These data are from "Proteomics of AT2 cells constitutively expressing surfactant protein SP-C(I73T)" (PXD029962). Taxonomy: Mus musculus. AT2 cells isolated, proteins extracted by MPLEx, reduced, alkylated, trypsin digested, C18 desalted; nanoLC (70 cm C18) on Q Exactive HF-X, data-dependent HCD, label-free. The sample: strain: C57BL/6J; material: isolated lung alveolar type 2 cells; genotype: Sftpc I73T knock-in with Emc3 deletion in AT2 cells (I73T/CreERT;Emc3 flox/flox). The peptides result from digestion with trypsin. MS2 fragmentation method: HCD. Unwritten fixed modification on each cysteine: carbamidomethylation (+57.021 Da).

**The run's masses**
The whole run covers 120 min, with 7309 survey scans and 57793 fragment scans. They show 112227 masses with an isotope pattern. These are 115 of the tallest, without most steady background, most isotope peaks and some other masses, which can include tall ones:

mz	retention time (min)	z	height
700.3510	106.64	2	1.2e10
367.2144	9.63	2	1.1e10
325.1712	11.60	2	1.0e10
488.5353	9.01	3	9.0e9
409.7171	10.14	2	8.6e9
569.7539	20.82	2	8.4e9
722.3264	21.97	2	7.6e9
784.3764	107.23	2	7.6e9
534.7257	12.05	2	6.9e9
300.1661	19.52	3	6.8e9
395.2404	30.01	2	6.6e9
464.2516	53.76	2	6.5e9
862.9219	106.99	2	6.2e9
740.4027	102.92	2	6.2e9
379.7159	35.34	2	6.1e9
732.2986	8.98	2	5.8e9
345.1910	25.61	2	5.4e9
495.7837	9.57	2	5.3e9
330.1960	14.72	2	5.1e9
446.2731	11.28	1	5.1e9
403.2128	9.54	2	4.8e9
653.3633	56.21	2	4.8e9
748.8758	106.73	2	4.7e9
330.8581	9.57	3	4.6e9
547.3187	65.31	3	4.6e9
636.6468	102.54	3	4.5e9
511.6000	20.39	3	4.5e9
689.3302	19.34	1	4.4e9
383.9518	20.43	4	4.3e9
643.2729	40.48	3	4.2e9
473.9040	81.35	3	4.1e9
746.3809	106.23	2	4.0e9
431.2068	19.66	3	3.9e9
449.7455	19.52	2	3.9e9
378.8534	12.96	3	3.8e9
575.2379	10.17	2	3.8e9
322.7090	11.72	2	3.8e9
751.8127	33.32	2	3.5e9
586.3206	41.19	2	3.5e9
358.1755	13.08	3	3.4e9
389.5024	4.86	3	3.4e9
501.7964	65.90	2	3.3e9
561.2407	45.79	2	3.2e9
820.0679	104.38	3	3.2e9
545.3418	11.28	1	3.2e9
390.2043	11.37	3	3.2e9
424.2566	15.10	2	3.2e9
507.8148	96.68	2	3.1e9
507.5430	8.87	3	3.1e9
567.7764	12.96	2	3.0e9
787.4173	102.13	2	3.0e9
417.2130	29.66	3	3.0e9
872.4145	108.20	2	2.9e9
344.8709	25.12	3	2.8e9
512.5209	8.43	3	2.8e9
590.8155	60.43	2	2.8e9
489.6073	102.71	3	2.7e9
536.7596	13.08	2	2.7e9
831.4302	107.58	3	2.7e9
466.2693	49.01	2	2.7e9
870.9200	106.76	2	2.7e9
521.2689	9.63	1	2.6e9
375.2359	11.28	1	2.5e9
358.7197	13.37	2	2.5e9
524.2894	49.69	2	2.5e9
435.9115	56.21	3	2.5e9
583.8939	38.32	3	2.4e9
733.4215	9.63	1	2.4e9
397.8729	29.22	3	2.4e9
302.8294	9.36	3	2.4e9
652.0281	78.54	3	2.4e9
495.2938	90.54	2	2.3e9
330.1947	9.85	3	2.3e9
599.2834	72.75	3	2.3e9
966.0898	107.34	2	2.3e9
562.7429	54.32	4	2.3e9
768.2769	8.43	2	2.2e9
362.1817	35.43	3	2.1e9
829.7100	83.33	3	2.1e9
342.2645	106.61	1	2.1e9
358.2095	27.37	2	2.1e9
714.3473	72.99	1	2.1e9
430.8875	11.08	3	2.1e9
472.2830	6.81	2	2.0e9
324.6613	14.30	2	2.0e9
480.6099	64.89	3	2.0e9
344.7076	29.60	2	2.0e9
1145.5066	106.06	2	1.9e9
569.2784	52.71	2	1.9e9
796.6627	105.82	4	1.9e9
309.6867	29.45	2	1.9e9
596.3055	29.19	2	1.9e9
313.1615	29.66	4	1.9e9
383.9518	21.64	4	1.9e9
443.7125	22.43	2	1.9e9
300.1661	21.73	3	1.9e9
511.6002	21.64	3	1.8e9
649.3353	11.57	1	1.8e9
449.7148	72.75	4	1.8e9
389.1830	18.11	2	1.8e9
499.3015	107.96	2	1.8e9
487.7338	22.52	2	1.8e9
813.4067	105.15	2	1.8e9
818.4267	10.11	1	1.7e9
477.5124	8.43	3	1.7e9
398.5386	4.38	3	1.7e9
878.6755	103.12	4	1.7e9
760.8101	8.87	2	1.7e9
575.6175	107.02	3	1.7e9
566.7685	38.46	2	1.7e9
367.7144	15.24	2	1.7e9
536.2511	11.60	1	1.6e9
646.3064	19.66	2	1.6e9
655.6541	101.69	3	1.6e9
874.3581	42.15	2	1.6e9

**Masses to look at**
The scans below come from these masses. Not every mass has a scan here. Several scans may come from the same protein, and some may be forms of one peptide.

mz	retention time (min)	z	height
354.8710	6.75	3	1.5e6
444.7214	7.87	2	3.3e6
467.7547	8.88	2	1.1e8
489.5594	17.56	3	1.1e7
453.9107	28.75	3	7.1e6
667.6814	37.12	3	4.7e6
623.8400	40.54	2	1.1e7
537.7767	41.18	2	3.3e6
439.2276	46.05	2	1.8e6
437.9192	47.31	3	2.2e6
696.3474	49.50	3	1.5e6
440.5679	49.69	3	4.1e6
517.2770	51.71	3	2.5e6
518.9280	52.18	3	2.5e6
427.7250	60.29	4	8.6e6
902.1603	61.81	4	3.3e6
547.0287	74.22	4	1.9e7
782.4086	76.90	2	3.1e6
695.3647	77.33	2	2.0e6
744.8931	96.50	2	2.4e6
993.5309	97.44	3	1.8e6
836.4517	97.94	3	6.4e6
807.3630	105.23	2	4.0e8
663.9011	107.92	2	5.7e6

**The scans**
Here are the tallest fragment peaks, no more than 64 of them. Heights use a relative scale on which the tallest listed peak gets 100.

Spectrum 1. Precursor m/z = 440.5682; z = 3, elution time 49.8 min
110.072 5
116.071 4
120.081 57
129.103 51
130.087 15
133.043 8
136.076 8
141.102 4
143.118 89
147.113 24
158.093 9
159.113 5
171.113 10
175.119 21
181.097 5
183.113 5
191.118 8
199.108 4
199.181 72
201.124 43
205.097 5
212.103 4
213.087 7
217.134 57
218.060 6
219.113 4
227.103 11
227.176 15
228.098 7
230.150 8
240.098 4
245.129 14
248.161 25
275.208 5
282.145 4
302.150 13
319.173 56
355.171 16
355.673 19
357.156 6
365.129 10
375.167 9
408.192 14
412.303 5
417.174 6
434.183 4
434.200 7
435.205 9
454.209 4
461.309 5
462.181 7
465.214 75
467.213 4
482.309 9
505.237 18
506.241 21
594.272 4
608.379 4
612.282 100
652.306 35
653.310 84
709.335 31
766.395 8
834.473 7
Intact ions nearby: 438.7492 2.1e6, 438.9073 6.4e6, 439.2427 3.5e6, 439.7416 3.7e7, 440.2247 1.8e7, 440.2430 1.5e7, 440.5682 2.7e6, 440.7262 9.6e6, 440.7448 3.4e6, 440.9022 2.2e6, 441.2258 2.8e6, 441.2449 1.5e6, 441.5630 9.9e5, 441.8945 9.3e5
Proposed peptide: DLQEPEFSVKK
Certainty: probable
Annotation: 120.081 = immonium F, 129.103 = y1-H2O, 130.087 = y1-NH3, 147.113 = y1, 201.124 = a2, 275.208 = y2, 461.309 = y4, 608.379 = y5, 834.473 = y7

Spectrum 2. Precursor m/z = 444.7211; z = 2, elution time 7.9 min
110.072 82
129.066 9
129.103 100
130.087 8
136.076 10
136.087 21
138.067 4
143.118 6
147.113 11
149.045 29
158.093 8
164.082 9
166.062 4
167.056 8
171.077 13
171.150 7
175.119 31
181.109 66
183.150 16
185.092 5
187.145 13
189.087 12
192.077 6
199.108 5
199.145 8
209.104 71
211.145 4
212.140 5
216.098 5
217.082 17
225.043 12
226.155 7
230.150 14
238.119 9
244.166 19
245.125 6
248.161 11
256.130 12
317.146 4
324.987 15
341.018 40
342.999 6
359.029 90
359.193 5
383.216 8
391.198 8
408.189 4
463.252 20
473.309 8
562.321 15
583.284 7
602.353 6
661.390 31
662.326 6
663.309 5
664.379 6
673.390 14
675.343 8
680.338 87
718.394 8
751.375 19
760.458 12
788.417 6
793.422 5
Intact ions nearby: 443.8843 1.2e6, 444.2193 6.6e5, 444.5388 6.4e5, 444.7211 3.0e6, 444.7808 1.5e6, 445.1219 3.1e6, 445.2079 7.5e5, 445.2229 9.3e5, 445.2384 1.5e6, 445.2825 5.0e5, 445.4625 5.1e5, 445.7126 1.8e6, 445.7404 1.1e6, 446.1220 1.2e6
Proposed peptide: HAPSAYSR
Certainty: confident
Annotation: 110.072 = immonium H, 136.076 = immonium Y, 158.093 = y1-NH3, 175.119 = y1, 181.109 = a2, 209.104 = b2, 238.119 = internal APS-H2O, 245.125 = y2-NH3, 256.130 = internal APS, 408.189 = y3-NH3, 583.284 = y5, 662.326 = y6-H2O, 663.309 = y6-NH3, 680.338 = y6, 751.375 = y7
Likely interfering peptide: KVVVSQTK (2+, m/z 444.78): 147.113 = y1, 248.161 = y2, 463.252 = y4, 562.321 = y5, 661.390 = y6, 760.458 = y7

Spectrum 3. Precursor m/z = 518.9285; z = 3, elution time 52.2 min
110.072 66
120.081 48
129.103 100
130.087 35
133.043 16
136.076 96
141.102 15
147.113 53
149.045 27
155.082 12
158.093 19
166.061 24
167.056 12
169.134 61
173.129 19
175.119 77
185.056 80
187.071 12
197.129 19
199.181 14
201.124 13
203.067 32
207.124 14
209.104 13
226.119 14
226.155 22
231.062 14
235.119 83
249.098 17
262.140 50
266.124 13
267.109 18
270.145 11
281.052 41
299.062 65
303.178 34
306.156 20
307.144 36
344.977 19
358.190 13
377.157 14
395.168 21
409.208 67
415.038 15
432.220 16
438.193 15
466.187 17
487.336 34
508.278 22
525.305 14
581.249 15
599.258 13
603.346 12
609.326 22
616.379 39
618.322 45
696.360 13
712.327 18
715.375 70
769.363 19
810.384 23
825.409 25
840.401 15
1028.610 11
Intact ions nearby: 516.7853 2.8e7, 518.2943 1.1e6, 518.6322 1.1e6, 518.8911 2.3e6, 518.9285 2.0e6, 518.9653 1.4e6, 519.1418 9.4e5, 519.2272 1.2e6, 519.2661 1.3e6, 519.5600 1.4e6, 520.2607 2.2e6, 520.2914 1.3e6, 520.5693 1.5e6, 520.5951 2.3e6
Proposed peptide: EHQFGLGAPVSEAGR
Certainty: confident
Annotation: 110.072 = immonium H, 120.081 = immonium F, 158.093 = y1-NH3, 175.119 = y1, 226.119 = internal GAP, 249.098 = b2-H2O, 267.109 = b2, 303.178 = y3, 358.190 = y7 2+, 377.157 = b3-H2O, 395.168 = b3, 432.220 = y4, 581.249 = b5-H2O, 599.258 = b5, 618.322 = y6, 715.375 = y7, 769.363 = b7, 840.401 = b8
Likely interfering peptide: DDPHACYSTVFDK (3+, m/z 518.89): 147.113 = y1, 231.062 = b2, 262.140 = y2, 409.208 = y3, 508.278 = y4, 609.326 = y5, 696.360 = y6

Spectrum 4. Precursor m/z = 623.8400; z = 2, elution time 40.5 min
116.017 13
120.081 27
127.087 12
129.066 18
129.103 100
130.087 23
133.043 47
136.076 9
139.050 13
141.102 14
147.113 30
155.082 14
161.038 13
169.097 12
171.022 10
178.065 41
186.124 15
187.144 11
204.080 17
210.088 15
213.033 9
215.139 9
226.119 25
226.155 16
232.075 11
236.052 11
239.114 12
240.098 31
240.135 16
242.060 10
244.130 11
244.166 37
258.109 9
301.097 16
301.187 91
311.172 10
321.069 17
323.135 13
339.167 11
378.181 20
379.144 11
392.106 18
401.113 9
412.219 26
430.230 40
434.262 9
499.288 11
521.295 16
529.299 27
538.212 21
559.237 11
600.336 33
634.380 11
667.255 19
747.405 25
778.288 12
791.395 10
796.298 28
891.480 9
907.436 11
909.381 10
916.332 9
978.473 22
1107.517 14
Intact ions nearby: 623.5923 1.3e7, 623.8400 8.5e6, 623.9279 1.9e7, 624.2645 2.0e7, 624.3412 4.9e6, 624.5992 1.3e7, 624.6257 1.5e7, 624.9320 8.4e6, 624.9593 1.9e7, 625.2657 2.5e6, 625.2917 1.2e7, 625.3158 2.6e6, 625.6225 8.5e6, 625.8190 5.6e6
Proposed peptide: QQVEQLSSSLK
Certainty: probable
Annotation: 129.103 = y1-H2O, 130.087 = y1-NH3, 147.113 = y1, 239.114 = b2-H2O, 240.098 = b2-NH3, 339.167 = b3-NH3, 434.262 = y4, 521.295 = y5, 634.380 = y6, 891.480 = y8

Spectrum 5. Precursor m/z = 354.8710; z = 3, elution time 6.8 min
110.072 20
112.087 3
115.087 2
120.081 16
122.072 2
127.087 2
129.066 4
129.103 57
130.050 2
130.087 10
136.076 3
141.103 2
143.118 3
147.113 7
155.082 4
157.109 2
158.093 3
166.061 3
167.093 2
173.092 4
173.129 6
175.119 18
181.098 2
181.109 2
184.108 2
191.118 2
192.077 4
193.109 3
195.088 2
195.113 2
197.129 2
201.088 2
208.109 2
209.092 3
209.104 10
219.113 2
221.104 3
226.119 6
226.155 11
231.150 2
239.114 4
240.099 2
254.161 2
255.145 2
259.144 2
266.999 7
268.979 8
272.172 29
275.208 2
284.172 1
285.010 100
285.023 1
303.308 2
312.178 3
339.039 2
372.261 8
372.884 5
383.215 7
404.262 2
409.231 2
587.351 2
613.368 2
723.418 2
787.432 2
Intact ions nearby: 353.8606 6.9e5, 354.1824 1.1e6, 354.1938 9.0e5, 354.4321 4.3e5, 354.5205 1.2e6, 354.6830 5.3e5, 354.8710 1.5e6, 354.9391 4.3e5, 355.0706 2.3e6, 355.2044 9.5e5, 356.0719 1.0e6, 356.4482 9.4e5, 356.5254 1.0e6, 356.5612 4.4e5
Proposed peptide: KFAESQPKK
Certainty: probable
Annotation: 120.081 = immonium F, 129.103 = y1-H2O, 130.087 = y1-NH3, 147.113 = y1, 259.144 = b2-NH3, 275.208 = y2, 372.261 = y3, 587.351 = y5, 787.432 = y7

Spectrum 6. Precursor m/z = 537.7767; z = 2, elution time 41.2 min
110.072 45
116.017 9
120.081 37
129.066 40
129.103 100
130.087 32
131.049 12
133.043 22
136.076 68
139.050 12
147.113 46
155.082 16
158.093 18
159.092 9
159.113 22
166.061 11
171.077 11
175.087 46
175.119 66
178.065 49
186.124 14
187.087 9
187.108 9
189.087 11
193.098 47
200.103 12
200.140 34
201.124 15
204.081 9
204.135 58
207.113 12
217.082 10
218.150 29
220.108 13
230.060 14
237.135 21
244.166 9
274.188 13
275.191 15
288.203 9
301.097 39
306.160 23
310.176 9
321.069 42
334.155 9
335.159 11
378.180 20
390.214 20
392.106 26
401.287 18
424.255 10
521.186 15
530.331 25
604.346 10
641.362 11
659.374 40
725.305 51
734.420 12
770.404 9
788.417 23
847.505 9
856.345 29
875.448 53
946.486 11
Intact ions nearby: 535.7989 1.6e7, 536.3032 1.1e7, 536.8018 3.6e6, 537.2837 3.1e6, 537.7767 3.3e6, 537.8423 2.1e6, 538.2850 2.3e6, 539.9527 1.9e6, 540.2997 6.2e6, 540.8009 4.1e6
Proposed peptide: AGASEEELLR
Certainty: confident
Annotation: 129.066 = b2, 158.093 = y1-NH3, 175.119 = y1, 200.103 = b3, 288.203 = y2, 401.287 = y3, 530.331 = y4, 641.362 = y5-H2O, 659.374 = y5, 770.404 = y6-H2O, 788.417 = y6, 875.448 = y7, 946.486 = y8

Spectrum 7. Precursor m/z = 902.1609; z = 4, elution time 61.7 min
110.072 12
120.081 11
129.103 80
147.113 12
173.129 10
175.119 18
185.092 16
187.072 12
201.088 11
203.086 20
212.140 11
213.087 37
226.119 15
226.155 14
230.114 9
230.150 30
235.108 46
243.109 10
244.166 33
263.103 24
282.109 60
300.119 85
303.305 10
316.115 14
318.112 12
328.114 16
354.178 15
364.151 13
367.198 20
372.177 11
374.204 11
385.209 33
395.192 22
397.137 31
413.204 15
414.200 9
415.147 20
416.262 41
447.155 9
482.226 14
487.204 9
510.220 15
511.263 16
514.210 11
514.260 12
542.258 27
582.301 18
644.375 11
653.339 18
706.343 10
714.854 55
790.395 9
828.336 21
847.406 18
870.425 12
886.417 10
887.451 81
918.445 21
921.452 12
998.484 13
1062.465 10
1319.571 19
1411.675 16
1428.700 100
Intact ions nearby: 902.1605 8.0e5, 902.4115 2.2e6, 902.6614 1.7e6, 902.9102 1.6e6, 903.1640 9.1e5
Proposed peptide: DFTKPQQCGAGEMAEDPDSIPSTQQPHAAHNQL
Certainty: probable
Annotation: 110.072 = immonium H, 120.081 = immonium F, 235.108 = a2, 263.103 = b2, 282.109 = internal PDS-H2O, 300.119 = internal PDS, 316.115 = internal AED, 318.112 = internal GEM, 328.114 = internal DPD, 354.178 = internal PQQ, 364.151 = b3, 374.204 = y3, 385.209 = internal SIPS, 413.204 = internal PDSI, 414.200 = internal PSTQ, 415.147 = internal DPDS, 447.155 = internal MAED, 511.263 = y4, 514.210 = internal PQQC, 542.258 = internal PSTQQ, 582.301 = y5, 653.339 = y6, 706.343 = y13-NH3 2+, 714.854 = y13 2+, 790.395 = y7, 870.425 = y8-NH3, 887.451 = y8, 998.484 = y9-NH3, 1062.465 = b9, 1319.571 = b12, 1411.675 = y13-NH3, 1428.700 = y13

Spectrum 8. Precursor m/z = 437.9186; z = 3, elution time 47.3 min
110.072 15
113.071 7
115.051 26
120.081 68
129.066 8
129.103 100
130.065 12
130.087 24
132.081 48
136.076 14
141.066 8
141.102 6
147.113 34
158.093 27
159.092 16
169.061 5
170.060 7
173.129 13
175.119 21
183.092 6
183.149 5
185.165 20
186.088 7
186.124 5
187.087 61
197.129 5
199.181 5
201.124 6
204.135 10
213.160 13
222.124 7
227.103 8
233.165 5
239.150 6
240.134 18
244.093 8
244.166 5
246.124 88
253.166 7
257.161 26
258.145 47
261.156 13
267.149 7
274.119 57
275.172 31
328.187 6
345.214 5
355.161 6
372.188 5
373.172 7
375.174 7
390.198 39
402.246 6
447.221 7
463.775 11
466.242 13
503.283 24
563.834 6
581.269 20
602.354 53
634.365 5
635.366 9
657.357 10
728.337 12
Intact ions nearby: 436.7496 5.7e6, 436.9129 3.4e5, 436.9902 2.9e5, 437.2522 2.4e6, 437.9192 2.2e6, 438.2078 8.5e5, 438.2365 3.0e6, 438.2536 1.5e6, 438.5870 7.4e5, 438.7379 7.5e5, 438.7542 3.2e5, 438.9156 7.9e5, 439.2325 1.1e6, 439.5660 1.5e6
Proposed peptide: NASLIRPLGEGGK
Certainty: confident
Annotation: 129.103 = y1-H2O, 130.087 = y1-NH3, 147.113 = y1, 158.093 = a2, 169.061 = b2-NH3, 186.088 = b2, 186.124 = y2-H2O, 187.087 = y4-NH3 2+, 204.135 = y2, 244.093 = internal GEG, 261.156 = y3, 372.188 = y4-H2O, 373.172 = y4-NH3, 390.198 = y4, 447.221 = y5, 463.775 = y9 2+, 563.834 = y11 2+, 657.357 = y7

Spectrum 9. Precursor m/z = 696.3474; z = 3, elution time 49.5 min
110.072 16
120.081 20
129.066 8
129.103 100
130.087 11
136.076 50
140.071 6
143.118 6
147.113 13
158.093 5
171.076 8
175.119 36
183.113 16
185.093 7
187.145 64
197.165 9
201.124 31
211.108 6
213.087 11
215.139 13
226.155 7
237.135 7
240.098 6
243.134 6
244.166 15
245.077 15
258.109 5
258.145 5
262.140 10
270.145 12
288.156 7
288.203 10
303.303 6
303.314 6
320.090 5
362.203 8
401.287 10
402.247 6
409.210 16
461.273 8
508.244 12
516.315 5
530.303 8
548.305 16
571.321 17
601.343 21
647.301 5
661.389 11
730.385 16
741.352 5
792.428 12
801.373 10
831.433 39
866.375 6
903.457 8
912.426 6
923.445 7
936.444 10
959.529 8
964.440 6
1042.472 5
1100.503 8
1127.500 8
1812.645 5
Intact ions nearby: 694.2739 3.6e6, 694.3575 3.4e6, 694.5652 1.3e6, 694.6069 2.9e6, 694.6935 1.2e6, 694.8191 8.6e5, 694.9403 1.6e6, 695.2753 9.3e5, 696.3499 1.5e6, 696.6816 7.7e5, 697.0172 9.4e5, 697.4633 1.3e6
Proposed peptide: TLEADRDYYKTEAQNLR selected as M+1
Certainty: confident
Annotation: 136.076 = immonium Y, 158.093 = y1-NH3, 175.119 = y1, 187.145 = a2, 215.139 = b2, 288.203 = y2, 402.247 = y3, 530.303 = y4, 601.343 = y5, 730.385 = y6, 801.373 = b7, 831.433 = y7, 936.444 = y15 2+, 959.529 = y8, 964.440 = b8, 1127.500 = b9

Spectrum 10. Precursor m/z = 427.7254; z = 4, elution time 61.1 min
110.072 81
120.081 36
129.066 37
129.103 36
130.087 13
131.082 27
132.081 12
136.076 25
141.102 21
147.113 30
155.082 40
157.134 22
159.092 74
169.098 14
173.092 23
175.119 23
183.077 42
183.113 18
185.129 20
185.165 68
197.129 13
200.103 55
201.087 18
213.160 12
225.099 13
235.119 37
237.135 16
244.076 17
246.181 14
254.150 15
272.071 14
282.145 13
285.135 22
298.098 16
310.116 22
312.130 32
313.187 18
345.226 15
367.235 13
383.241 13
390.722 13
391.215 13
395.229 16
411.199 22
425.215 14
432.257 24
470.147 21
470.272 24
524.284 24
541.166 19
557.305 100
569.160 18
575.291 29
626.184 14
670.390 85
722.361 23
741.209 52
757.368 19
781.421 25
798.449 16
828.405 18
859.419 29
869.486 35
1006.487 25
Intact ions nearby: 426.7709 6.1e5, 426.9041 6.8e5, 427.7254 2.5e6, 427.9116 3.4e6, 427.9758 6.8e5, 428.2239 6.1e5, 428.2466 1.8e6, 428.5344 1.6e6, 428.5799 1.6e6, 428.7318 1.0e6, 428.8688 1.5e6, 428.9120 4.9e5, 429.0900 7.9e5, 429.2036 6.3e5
Proposed peptide: VLSAPPHFHFGQTNR
Certainty: probable
Annotation: 110.072 = immonium H, 120.081 = immonium F, 175.119 = y1, 185.165 = a2, 213.160 = b2, 575.291 = y5, 722.361 = y6, 859.419 = y7, 1006.487 = y8
Likely interfering peptide: EAVIAQISSHVK (3+, m/z 427.91): 147.113 = y1, 201.087 = b2, 246.181 = y2, 383.241 = y3, 470.272 = y4, 557.305 = y5, 670.390 = y6, 798.449 = y7, 869.486 = y8

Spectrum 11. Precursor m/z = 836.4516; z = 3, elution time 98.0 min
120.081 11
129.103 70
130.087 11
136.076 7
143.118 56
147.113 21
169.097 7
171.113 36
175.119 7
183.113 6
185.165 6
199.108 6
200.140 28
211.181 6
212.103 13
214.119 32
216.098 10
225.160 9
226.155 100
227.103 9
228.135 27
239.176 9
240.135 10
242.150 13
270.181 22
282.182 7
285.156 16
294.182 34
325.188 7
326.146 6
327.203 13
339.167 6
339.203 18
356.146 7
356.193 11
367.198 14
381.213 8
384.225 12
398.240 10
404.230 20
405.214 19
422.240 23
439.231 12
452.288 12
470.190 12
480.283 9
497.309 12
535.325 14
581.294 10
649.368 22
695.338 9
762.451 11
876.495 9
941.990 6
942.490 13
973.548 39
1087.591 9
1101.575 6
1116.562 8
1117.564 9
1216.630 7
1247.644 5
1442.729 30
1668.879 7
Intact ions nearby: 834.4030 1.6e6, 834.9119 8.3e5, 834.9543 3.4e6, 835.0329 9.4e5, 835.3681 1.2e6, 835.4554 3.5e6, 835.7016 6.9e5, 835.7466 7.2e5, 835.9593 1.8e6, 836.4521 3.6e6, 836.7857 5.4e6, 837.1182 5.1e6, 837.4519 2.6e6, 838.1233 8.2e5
Proposed peptide: GLVNLQSGAPKPEENPNLNIQFK
Certainty: confident
Annotation: 120.081 = immonium F, 129.103 = y1-H2O, 130.087 = y1-NH3, 143.118 = a2, 147.113 = y1, 169.097 = internal AP, 171.113 = b2, 199.108 = internal PE-CO, 200.140 = internal NL-CO, 212.103 = internal NP, 214.119 = internal VN, 216.098 = internal QS, 226.155 = internal PK, 227.103 = internal PE, 228.135 = internal NL, 242.150 = internal LQ, 270.181 = b3, 294.182 = y2, 325.188 = y5 2+, 326.146 = internal NPN, 327.203 = internal LVN, 356.146 = internal PEE, 356.193 = internal NLQ, 367.198 = b4-NH3, 384.225 = b4, 404.230 = y3-H2O, 405.214 = y3-NH3, 422.240 = y3, 439.231 = internal NPNL, 470.190 = internal PEEN, 480.283 = b5-NH3, 497.309 = b5, 535.325 = y4, 581.294 = internal PKPEE, 649.368 = y5, 695.338 = internal PKPEEN, 762.451 = y6, 876.495 = y7, 941.990 = y17 2+, 973.548 = y8, 1087.591 = y9, 1216.630 = y10, 1442.729 = y12

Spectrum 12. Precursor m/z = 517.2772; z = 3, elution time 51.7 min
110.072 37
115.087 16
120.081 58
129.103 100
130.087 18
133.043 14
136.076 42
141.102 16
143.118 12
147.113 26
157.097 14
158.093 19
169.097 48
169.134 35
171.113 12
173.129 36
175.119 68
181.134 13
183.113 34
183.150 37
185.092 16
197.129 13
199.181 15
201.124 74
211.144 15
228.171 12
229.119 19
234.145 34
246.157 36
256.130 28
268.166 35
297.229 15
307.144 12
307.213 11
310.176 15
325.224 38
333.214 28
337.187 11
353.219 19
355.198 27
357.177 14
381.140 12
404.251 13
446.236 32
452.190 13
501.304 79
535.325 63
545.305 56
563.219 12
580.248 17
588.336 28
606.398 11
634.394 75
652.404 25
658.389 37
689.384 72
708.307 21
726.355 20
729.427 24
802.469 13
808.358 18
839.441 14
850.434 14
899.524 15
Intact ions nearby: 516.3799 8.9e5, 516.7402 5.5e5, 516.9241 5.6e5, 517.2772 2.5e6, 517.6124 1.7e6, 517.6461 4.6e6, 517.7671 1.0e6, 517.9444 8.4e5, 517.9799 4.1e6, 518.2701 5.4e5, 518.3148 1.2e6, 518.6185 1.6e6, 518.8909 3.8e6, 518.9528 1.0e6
Proposed peptide: QDHAQQLAIVAEAR
Certainty: confident
Annotation: 110.072 = immonium H, 158.093 = y1-NH3, 175.119 = y1, 246.157 = y2, 446.236 = y4, 452.190 = b4, 545.305 = y5, 563.219 = b5-NH3, 580.248 = b5, 658.389 = y6, 708.307 = b6, 729.427 = y7
Likely interfering peptide: EVVKPVPITSPAVSK (3+, m/z 517.65): 147.113 = y1, 229.119 = b2, 234.145 = y2, 333.214 = y3, 404.251 = y4, 501.304 = y5, 588.336 = y6, 652.404 = b6, 689.384 = y7, 802.469 = y8, 899.524 = y9

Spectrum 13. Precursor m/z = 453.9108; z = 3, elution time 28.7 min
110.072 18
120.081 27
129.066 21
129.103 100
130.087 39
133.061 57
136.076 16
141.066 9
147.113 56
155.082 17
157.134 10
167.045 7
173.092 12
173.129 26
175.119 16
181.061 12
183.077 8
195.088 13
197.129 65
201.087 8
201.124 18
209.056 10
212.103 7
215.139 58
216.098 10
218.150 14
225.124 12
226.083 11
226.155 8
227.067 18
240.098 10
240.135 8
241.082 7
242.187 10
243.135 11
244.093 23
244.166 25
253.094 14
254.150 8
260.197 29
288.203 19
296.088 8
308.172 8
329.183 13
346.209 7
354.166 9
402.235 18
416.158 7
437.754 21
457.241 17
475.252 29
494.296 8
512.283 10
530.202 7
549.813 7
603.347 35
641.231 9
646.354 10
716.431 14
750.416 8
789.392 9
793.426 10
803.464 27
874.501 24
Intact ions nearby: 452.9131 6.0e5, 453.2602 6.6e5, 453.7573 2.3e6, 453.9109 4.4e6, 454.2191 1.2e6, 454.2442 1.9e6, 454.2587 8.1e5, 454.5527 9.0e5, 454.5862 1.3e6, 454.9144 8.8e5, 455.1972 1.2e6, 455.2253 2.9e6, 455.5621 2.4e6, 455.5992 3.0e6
Proposed peptide: DQELASLKEQAK
Certainty: confident
Annotation: 129.103 = y1-H2O, 130.087 = y1-NH3, 147.113 = y1, 201.124 = y2-NH3, 216.098 = a2, 218.150 = y2, 226.083 = b2-H2O, 227.067 = b2-NH3, 244.093 = b2, 329.183 = y3-NH3, 346.209 = y3, 402.235 = y7 2+, 437.754 = y8 2+, 457.241 = y4-H2O, 475.252 = y4, 494.296 = y9 2+, 549.813 = y10-H2O 2+, 603.347 = y5, 716.431 = y6, 803.464 = y7, 874.501 = y8

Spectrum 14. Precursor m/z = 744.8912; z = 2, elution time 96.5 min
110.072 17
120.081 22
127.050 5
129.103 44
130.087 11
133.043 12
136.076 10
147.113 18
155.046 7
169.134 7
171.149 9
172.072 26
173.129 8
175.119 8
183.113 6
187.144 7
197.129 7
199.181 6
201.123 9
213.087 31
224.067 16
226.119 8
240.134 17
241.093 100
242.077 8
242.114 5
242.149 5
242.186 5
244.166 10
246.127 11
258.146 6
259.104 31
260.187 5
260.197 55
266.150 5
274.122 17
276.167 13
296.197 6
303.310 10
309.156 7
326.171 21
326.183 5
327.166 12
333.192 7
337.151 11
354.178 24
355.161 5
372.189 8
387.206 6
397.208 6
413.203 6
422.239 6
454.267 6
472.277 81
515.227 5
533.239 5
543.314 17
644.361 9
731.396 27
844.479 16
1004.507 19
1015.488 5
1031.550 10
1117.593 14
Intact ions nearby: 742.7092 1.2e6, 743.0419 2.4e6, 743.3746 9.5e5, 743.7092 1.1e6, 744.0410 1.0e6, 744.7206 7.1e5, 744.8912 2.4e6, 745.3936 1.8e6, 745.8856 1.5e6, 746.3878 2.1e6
Proposed peptide: NGSILCLSTAPDLK
Certainty: confident
Annotation: 129.103 = y1-H2O, 130.087 = y1-NH3, 133.043 = immonium C(cam), 147.113 = y1, 155.046 = b2-NH3, 172.072 = b2, 173.129 = internal SI-CO, 183.113 = internal SI-H2O, 201.123 = internal SI, 213.087 = internal PD, 240.134 = internal GSI-H2O, 241.093 = b3-H2O, 242.077 = b3-NH3, 242.186 = y2-H2O, 246.127 = internal LC-CO, 258.146 = internal GSI, 259.104 = b3, 260.197 = y2, 274.122 = internal LC, 326.171 = internal PDL, 354.178 = b4-H2O, 355.161 = b4-NH3, 372.189 = b4, 387.206 = internal ILC, 397.208 = internal APDL, 454.267 = y4-H2O, 472.277 = y4, 543.314 = y5, 644.361 = y6, 731.396 = y7, 844.479 = y8, 1004.507 = y9, 1117.593 = y10

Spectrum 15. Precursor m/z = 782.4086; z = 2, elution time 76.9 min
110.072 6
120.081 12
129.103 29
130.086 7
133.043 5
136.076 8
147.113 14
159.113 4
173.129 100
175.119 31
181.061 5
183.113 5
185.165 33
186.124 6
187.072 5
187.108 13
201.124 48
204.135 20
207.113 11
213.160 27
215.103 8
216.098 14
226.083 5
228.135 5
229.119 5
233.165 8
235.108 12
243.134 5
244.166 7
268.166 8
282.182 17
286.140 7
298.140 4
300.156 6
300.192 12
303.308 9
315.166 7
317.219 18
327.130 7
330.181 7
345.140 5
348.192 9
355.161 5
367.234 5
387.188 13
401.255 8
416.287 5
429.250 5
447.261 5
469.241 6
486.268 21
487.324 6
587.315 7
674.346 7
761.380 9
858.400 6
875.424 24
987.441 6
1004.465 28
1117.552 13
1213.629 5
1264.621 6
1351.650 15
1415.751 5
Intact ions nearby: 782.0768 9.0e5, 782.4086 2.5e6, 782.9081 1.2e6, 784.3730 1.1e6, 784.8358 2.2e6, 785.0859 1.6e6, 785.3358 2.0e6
Proposed peptide: VISFIENSSTPVDR
Certainty: confident
Annotation: 120.081 = immonium F, 175.119 = y1, 185.165 = a2, 213.160 = b2, 282.182 = b3-H2O, 286.140 = internal STP, 300.192 = b3, 330.181 = internal ISF-H2O, 348.192 = internal ISF, 429.250 = b4-H2O, 447.261 = b4, 469.241 = y4-NH3, 486.268 = y4, 587.315 = y5, 674.346 = y6, 761.380 = y7, 858.400 = y8-NH3, 875.424 = y8, 987.441 = y9-NH3, 1004.465 = y9, 1117.552 = y10, 1264.621 = y11, 1351.650 = y12

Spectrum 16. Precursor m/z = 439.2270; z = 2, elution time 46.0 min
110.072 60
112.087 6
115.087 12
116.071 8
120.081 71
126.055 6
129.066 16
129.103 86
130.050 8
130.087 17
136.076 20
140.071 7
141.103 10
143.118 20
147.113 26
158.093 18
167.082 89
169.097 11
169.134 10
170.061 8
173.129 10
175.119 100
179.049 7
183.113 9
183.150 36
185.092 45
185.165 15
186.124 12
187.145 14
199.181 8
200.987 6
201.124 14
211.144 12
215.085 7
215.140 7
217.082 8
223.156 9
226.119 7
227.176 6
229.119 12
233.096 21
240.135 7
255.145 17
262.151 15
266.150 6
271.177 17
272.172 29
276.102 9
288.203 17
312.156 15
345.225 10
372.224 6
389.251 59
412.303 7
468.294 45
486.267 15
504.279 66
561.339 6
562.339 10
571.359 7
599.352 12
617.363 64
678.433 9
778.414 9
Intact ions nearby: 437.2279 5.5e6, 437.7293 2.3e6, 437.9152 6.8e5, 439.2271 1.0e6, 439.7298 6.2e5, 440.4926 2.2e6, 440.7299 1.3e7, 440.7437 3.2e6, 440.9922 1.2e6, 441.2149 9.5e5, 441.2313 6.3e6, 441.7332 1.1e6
Proposed peptide: EMLDTIR
Certainty: confident
Annotation: 112.087 = immonium R-NH3, 158.093 = y1-NH3, 175.119 = y1, 233.096 = a2, 271.177 = y2-NH3, 288.203 = y2, 372.224 = y3-NH3, 389.251 = y3, 486.267 = y4-H2O, 504.279 = y4, 599.352 = y5-H2O, 617.363 = y5

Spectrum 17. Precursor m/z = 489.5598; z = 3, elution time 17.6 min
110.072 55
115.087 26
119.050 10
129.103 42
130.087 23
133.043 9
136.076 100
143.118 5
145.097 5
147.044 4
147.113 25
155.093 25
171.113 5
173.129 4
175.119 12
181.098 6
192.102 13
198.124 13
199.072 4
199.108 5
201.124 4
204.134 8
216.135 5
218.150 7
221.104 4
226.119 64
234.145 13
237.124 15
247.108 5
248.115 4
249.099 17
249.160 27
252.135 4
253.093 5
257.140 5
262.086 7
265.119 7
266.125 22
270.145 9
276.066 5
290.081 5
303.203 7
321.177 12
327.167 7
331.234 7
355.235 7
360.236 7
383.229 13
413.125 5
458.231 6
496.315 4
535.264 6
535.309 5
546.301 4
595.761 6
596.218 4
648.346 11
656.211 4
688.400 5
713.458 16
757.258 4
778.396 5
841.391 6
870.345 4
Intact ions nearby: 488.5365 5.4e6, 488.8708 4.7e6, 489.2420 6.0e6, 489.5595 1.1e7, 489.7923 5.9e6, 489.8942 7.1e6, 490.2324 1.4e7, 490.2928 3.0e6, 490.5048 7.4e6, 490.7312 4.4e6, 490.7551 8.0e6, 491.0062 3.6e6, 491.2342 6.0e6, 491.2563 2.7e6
Proposed peptide: YICDHQDTISSK
Certainty: likely
Annotation: 110.072 = immonium H, 129.103 = y1-H2O, 130.087 = y1-NH3, 133.043 = immonium C(cam), 136.076 = immonium Y, 147.113 = y1, 216.135 = y2-H2O, 234.145 = y2, 249.160 = a2, 321.177 = y3, 413.125 = internal CDH, 458.231 = y8 2+, 535.309 = y5, 595.761 = y10 2+, 778.396 = y7

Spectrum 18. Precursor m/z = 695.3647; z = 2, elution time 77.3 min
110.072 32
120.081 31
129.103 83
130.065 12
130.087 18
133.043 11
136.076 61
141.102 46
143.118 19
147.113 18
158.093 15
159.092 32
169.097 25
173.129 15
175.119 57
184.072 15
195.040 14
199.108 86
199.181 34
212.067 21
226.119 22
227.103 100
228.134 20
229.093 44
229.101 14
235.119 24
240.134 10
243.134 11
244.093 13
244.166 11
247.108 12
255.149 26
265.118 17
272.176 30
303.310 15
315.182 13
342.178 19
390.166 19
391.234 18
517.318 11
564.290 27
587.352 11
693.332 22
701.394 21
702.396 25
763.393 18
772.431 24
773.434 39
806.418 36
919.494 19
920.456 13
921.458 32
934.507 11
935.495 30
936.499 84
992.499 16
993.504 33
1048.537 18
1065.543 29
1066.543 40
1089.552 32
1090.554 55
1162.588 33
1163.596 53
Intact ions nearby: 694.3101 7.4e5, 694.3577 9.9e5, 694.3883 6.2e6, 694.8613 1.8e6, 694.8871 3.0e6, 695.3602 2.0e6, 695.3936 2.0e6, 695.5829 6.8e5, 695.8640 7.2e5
Proposed peptide: INNELLEFQNR
Certainty: confident
Annotation: 120.081 = immonium F, 158.093 = y1-NH3, 175.119 = y1, 228.134 = b2, 342.178 = b3, 564.290 = y4, 693.332 = y5, 806.418 = y6, 919.494 = y7, 1048.537 = y8, 1162.588 = y9

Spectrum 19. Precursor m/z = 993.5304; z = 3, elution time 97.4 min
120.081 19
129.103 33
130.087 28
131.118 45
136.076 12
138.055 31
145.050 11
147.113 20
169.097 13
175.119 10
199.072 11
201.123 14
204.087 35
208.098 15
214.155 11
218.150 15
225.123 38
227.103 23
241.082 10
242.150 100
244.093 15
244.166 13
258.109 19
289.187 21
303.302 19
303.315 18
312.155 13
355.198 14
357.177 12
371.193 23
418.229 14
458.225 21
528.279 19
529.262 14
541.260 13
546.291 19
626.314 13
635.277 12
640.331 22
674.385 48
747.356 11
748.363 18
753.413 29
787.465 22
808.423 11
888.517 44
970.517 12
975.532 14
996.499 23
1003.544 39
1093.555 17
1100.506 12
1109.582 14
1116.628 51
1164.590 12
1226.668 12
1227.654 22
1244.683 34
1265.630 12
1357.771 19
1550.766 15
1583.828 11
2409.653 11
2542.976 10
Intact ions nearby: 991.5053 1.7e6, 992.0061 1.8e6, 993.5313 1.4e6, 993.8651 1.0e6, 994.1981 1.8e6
Proposed peptide: LQESPAPEKGEVLGDALQLDTLKQEAAK
Certainty: confident
Annotation: 129.103 = y1-H2O, 130.087 = y1-NH3, 147.113 = y1, 169.097 = internal PA, 201.123 = y2-NH3, 214.155 = a2, 218.150 = y2, 225.123 = b2-NH3, 227.103 = internal PE, 242.150 = b2, 244.093 = internal GDA, 258.109 = internal QE, 289.187 = y3, 355.198 = internal PEK, 357.177 = internal QLD, 371.193 = b3, 418.229 = y4, 458.225 = b4, 528.279 = y5-H2O, 529.262 = y5-NH3, 541.260 = internal PEKGE, 546.291 = y5, 626.314 = b6, 640.331 = internal PEKGEV, 674.385 = y6, 787.465 = y7, 888.517 = y8, 1003.544 = y9, 1116.628 = y10, 1226.668 = y11-H2O, 1227.654 = y11-NH3, 1244.683 = y11, 1265.630 = b12, 1357.771 = y12, 1550.766 = b15, 1583.828 = y15-NH3

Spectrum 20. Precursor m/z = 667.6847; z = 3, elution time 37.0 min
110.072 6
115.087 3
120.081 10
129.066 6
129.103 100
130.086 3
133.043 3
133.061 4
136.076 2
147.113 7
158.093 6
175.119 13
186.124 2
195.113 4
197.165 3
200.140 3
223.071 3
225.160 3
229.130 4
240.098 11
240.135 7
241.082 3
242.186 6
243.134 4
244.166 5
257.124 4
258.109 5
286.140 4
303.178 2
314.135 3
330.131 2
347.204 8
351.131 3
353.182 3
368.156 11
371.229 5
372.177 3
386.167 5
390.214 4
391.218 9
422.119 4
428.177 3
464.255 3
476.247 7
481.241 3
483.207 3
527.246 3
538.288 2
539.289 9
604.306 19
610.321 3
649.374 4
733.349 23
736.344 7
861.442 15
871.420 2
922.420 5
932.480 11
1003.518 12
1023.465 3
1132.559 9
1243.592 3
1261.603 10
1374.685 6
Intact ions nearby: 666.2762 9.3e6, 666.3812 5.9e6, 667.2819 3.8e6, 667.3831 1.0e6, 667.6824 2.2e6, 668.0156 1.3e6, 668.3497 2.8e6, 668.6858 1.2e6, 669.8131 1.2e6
Proposed peptide: LKEQQLEEAAKEQEATR
Certainty: confident
Annotation: 158.093 = y1-NH3, 175.119 = y1, 225.160 = b2-NH3, 242.186 = b2, 330.131 = internal EEA, 347.204 = y3, 368.156 = internal EQQ-H2O, 371.229 = b3, 372.177 = internal LEE, 386.167 = internal EQQ, 476.247 = y4, 604.306 = y5, 610.321 = b5-NH3, 733.349 = y6, 861.442 = y7, 871.420 = y15-H2O 2+, 932.480 = y8, 1003.518 = y9, 1132.559 = y10, 1243.592 = y11-H2O, 1261.603 = y11, 1374.685 = y12

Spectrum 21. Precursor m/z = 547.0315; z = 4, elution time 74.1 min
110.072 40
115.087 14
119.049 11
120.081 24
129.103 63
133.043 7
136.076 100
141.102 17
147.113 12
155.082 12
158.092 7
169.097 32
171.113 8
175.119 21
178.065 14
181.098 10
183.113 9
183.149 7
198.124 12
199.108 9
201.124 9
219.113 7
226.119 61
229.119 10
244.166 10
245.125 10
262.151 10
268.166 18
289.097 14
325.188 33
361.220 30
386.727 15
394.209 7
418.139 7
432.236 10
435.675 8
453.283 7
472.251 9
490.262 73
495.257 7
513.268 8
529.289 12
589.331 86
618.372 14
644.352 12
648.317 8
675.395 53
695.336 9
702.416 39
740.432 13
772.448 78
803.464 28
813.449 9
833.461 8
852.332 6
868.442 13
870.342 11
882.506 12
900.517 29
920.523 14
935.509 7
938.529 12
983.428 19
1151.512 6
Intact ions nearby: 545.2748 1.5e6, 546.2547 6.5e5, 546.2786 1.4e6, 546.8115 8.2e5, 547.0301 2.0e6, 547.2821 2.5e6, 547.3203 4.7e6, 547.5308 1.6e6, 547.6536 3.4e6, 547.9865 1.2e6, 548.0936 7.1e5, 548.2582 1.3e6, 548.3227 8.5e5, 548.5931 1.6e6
Proposed peptide: CQEEVSHIPAVYPGAFRPK
Certainty: confident
Annotation: 110.072 = immonium H, 120.081 = immonium F, 129.103 = y1-H2O, 133.043 = a1, 136.076 = immonium Y, 147.113 = y1, 226.119 = internal PGA, 244.166 = y2, 268.166 = internal PAV, 289.097 = b2, 386.727 = y7 2+, 418.139 = b3, 432.236 = internal GAFR, 435.675 = b7 2+, 529.289 = internal PGAFR, 618.372 = y5, 675.395 = y6, 772.448 = y7, 852.332 = b7-H2O, 870.342 = b7, 935.509 = y8, 983.428 = b8, 1151.512 = b10
Likely interfering peptide: KVPQVSTPTLVEVSR (3+, m/z 547.32): 175.119 = y1, 262.151 = y2, 361.220 = y3, 453.283 = b4, 490.262 = y4, 589.331 = y5, 702.416 = y6, 740.432 = b7, 803.464 = y7, 900.517 = y8, 938.529 = b9

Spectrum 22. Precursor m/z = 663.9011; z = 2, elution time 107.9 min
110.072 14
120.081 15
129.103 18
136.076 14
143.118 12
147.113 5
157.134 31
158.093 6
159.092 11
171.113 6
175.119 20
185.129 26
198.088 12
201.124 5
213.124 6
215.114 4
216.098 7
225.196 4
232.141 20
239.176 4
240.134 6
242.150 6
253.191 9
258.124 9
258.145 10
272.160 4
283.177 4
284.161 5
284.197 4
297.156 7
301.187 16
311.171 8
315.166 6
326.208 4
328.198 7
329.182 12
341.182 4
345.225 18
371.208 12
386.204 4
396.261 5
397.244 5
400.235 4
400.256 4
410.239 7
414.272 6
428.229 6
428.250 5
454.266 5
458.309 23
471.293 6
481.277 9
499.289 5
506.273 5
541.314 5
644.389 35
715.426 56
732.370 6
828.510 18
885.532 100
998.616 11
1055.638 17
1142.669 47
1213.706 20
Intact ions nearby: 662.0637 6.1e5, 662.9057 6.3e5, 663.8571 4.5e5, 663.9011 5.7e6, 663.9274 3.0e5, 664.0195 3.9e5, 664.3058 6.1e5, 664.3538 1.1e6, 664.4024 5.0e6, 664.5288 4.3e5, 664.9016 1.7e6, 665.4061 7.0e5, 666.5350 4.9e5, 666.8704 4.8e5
Proposed peptide: IASGLGLAWIIGR
Certainty: confident
Annotation: 143.118 = internal GL-CO, 157.134 = a2, 158.093 = y1-NH3, 159.092 = immonium W, 171.113 = internal GL, 175.119 = y1, 185.129 = b2, 198.088 = internal ASG-H2O, 215.114 = y2-NH3, 216.098 = internal ASG, 232.141 = y2, 240.134 = internal SGL-H2O, 242.150 = internal GLA, 258.124 = internal AW, 258.145 = internal SGL, 272.160 = b3, 284.197 = internal LGL, 301.187 = a4, 311.171 = b4-H2O, 315.166 = internal SGLG, 328.198 = y3-NH3, 329.182 = b4, 345.225 = y3, 371.208 = internal LAW, 428.229 = internal GLAW, 458.309 = y4, 471.293 = a6, 481.277 = b6-H2O, 499.289 = b6, 644.389 = y5, 715.426 = y6, 828.510 = y7, 885.532 = y8, 998.616 = y9, 1055.638 = y10, 1142.669 = y11, 1213.706 = y12

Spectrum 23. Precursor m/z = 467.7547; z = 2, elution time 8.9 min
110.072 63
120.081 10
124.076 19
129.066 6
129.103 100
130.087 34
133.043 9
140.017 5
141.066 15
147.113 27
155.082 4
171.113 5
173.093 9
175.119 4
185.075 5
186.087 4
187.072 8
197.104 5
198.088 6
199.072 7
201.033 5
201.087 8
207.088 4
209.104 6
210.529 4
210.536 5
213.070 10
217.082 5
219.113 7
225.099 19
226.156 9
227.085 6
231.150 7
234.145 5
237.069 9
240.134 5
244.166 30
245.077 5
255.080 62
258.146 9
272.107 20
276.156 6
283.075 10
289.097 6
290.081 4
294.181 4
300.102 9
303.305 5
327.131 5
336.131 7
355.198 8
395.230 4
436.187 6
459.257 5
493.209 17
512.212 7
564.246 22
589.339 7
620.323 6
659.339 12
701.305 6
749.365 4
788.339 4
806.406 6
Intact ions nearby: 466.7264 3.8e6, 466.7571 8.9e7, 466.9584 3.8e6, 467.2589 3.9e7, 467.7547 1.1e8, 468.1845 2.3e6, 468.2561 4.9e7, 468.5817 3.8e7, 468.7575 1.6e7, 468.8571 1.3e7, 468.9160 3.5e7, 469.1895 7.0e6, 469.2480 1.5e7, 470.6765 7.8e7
Compared with scan 5, the neutral mass is about 128.10 Da lighter. Shared peaks include scan 5's y1. Moved by the same mass: that scan's y3 to 244.166 (y2 here), y5 to 459.257 (y4 here), y7 to 659.339 (y6 here).
Proposed peptide: KFAESQPK
Certainty: confident
Annotation: 120.081 = immonium F, 129.103 = y1-H2O, 130.087 = y1-NH3, 147.113 = y1, 226.156 = y2-H2O, 244.166 = y2, 355.198 = y3-NH3, 459.257 = y4, 659.339 = y6, 806.406 = y7

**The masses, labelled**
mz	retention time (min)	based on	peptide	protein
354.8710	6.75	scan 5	KFAESQPKK	Eef1g
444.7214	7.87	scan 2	HAPSAYSR	Elmo3
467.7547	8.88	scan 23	KFAESQPK	Eef1g
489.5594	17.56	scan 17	YICDHQDTISSK (uncertain)	-
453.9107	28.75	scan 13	DQELASLKEQAK	Numa1
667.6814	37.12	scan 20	LKEQQLEEAAKEQEATR	Numa1
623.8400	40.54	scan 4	QQVEQLSSSLK	Numa1
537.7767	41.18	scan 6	AGASEEELLR	Mocs1
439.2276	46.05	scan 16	EMLDTIR	Mocs1
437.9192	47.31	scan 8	NASLIRPLGEGGK	Cog5
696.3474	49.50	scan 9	TLEADRDYYKTEAQNLR selected as M+1	Tsga10
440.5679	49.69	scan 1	DLQEPEFSVKK	Hnmt
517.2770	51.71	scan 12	QDHAQQLAIVAEAR	Numa1
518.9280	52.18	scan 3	EHQFGLGAPVSEAGR	Tsga10
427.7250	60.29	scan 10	VLSAPPHFHFGQTNR	Eef1g
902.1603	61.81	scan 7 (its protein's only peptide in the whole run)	DFTKPQQCGAGEMAEDPDSIPSTQQPHAAHNQL	Samhd1 (or a close relative) (rests on one peptide)
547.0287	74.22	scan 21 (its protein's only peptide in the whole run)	CQEEVSHIPAVYPGAFRPK	Cd74 (rests on one peptide)
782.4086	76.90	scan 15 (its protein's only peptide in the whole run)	VISFIENSSTPVDR	Tbc1d23 (rests on one peptide)
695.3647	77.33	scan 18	INNELLEFQNR	Dnah5
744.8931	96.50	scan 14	NGSILCLSTAPDLK	Elmo3
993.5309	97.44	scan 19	LQESPAPEKGEVLGDALQLDTLKQEAAK	Numa1
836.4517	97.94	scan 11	GLVNLQSGAPKPEENPNLNIQFK	Ap3m1
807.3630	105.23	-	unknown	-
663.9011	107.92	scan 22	IASGLGLAWIIGR	Mgst3

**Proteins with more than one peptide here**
- Scans 2 and 14: 2 peptides of Engulfment and cell motility protein 3 (Elmo3, Q8BYZ7). These scans cover residues 71-84 and 377-384 of its 720 residues.
- Scans 3 and 9: 2 peptides of Testis specific 10 (Tsga10, A0A668KLF4). These scans cover residues 29-43 and 183-199 of its 781 residues.
- Scans 4, 12, 13, 19 and 20: 5 peptides of Nuclear mitotic apparatus protein 1 (Numa1, E9Q7G0). These scans cover residues 395-422, 512-523 and 545-586 of its 2094 residues.
- Scans 5, 10 and 23: 3 peptides of Elongation factor 1-gamma (Eef1g, Q9D8N0). These scans cover residues 31-45 and 220-228 of its 437 residues.
- Scans 6 and 16: 2 peptides of Molybdenum cofactor biosynthesis protein 1 (Mocs1, Q5RKZ7). These scans cover residues 266-272 and 344-353 of its 636 residues.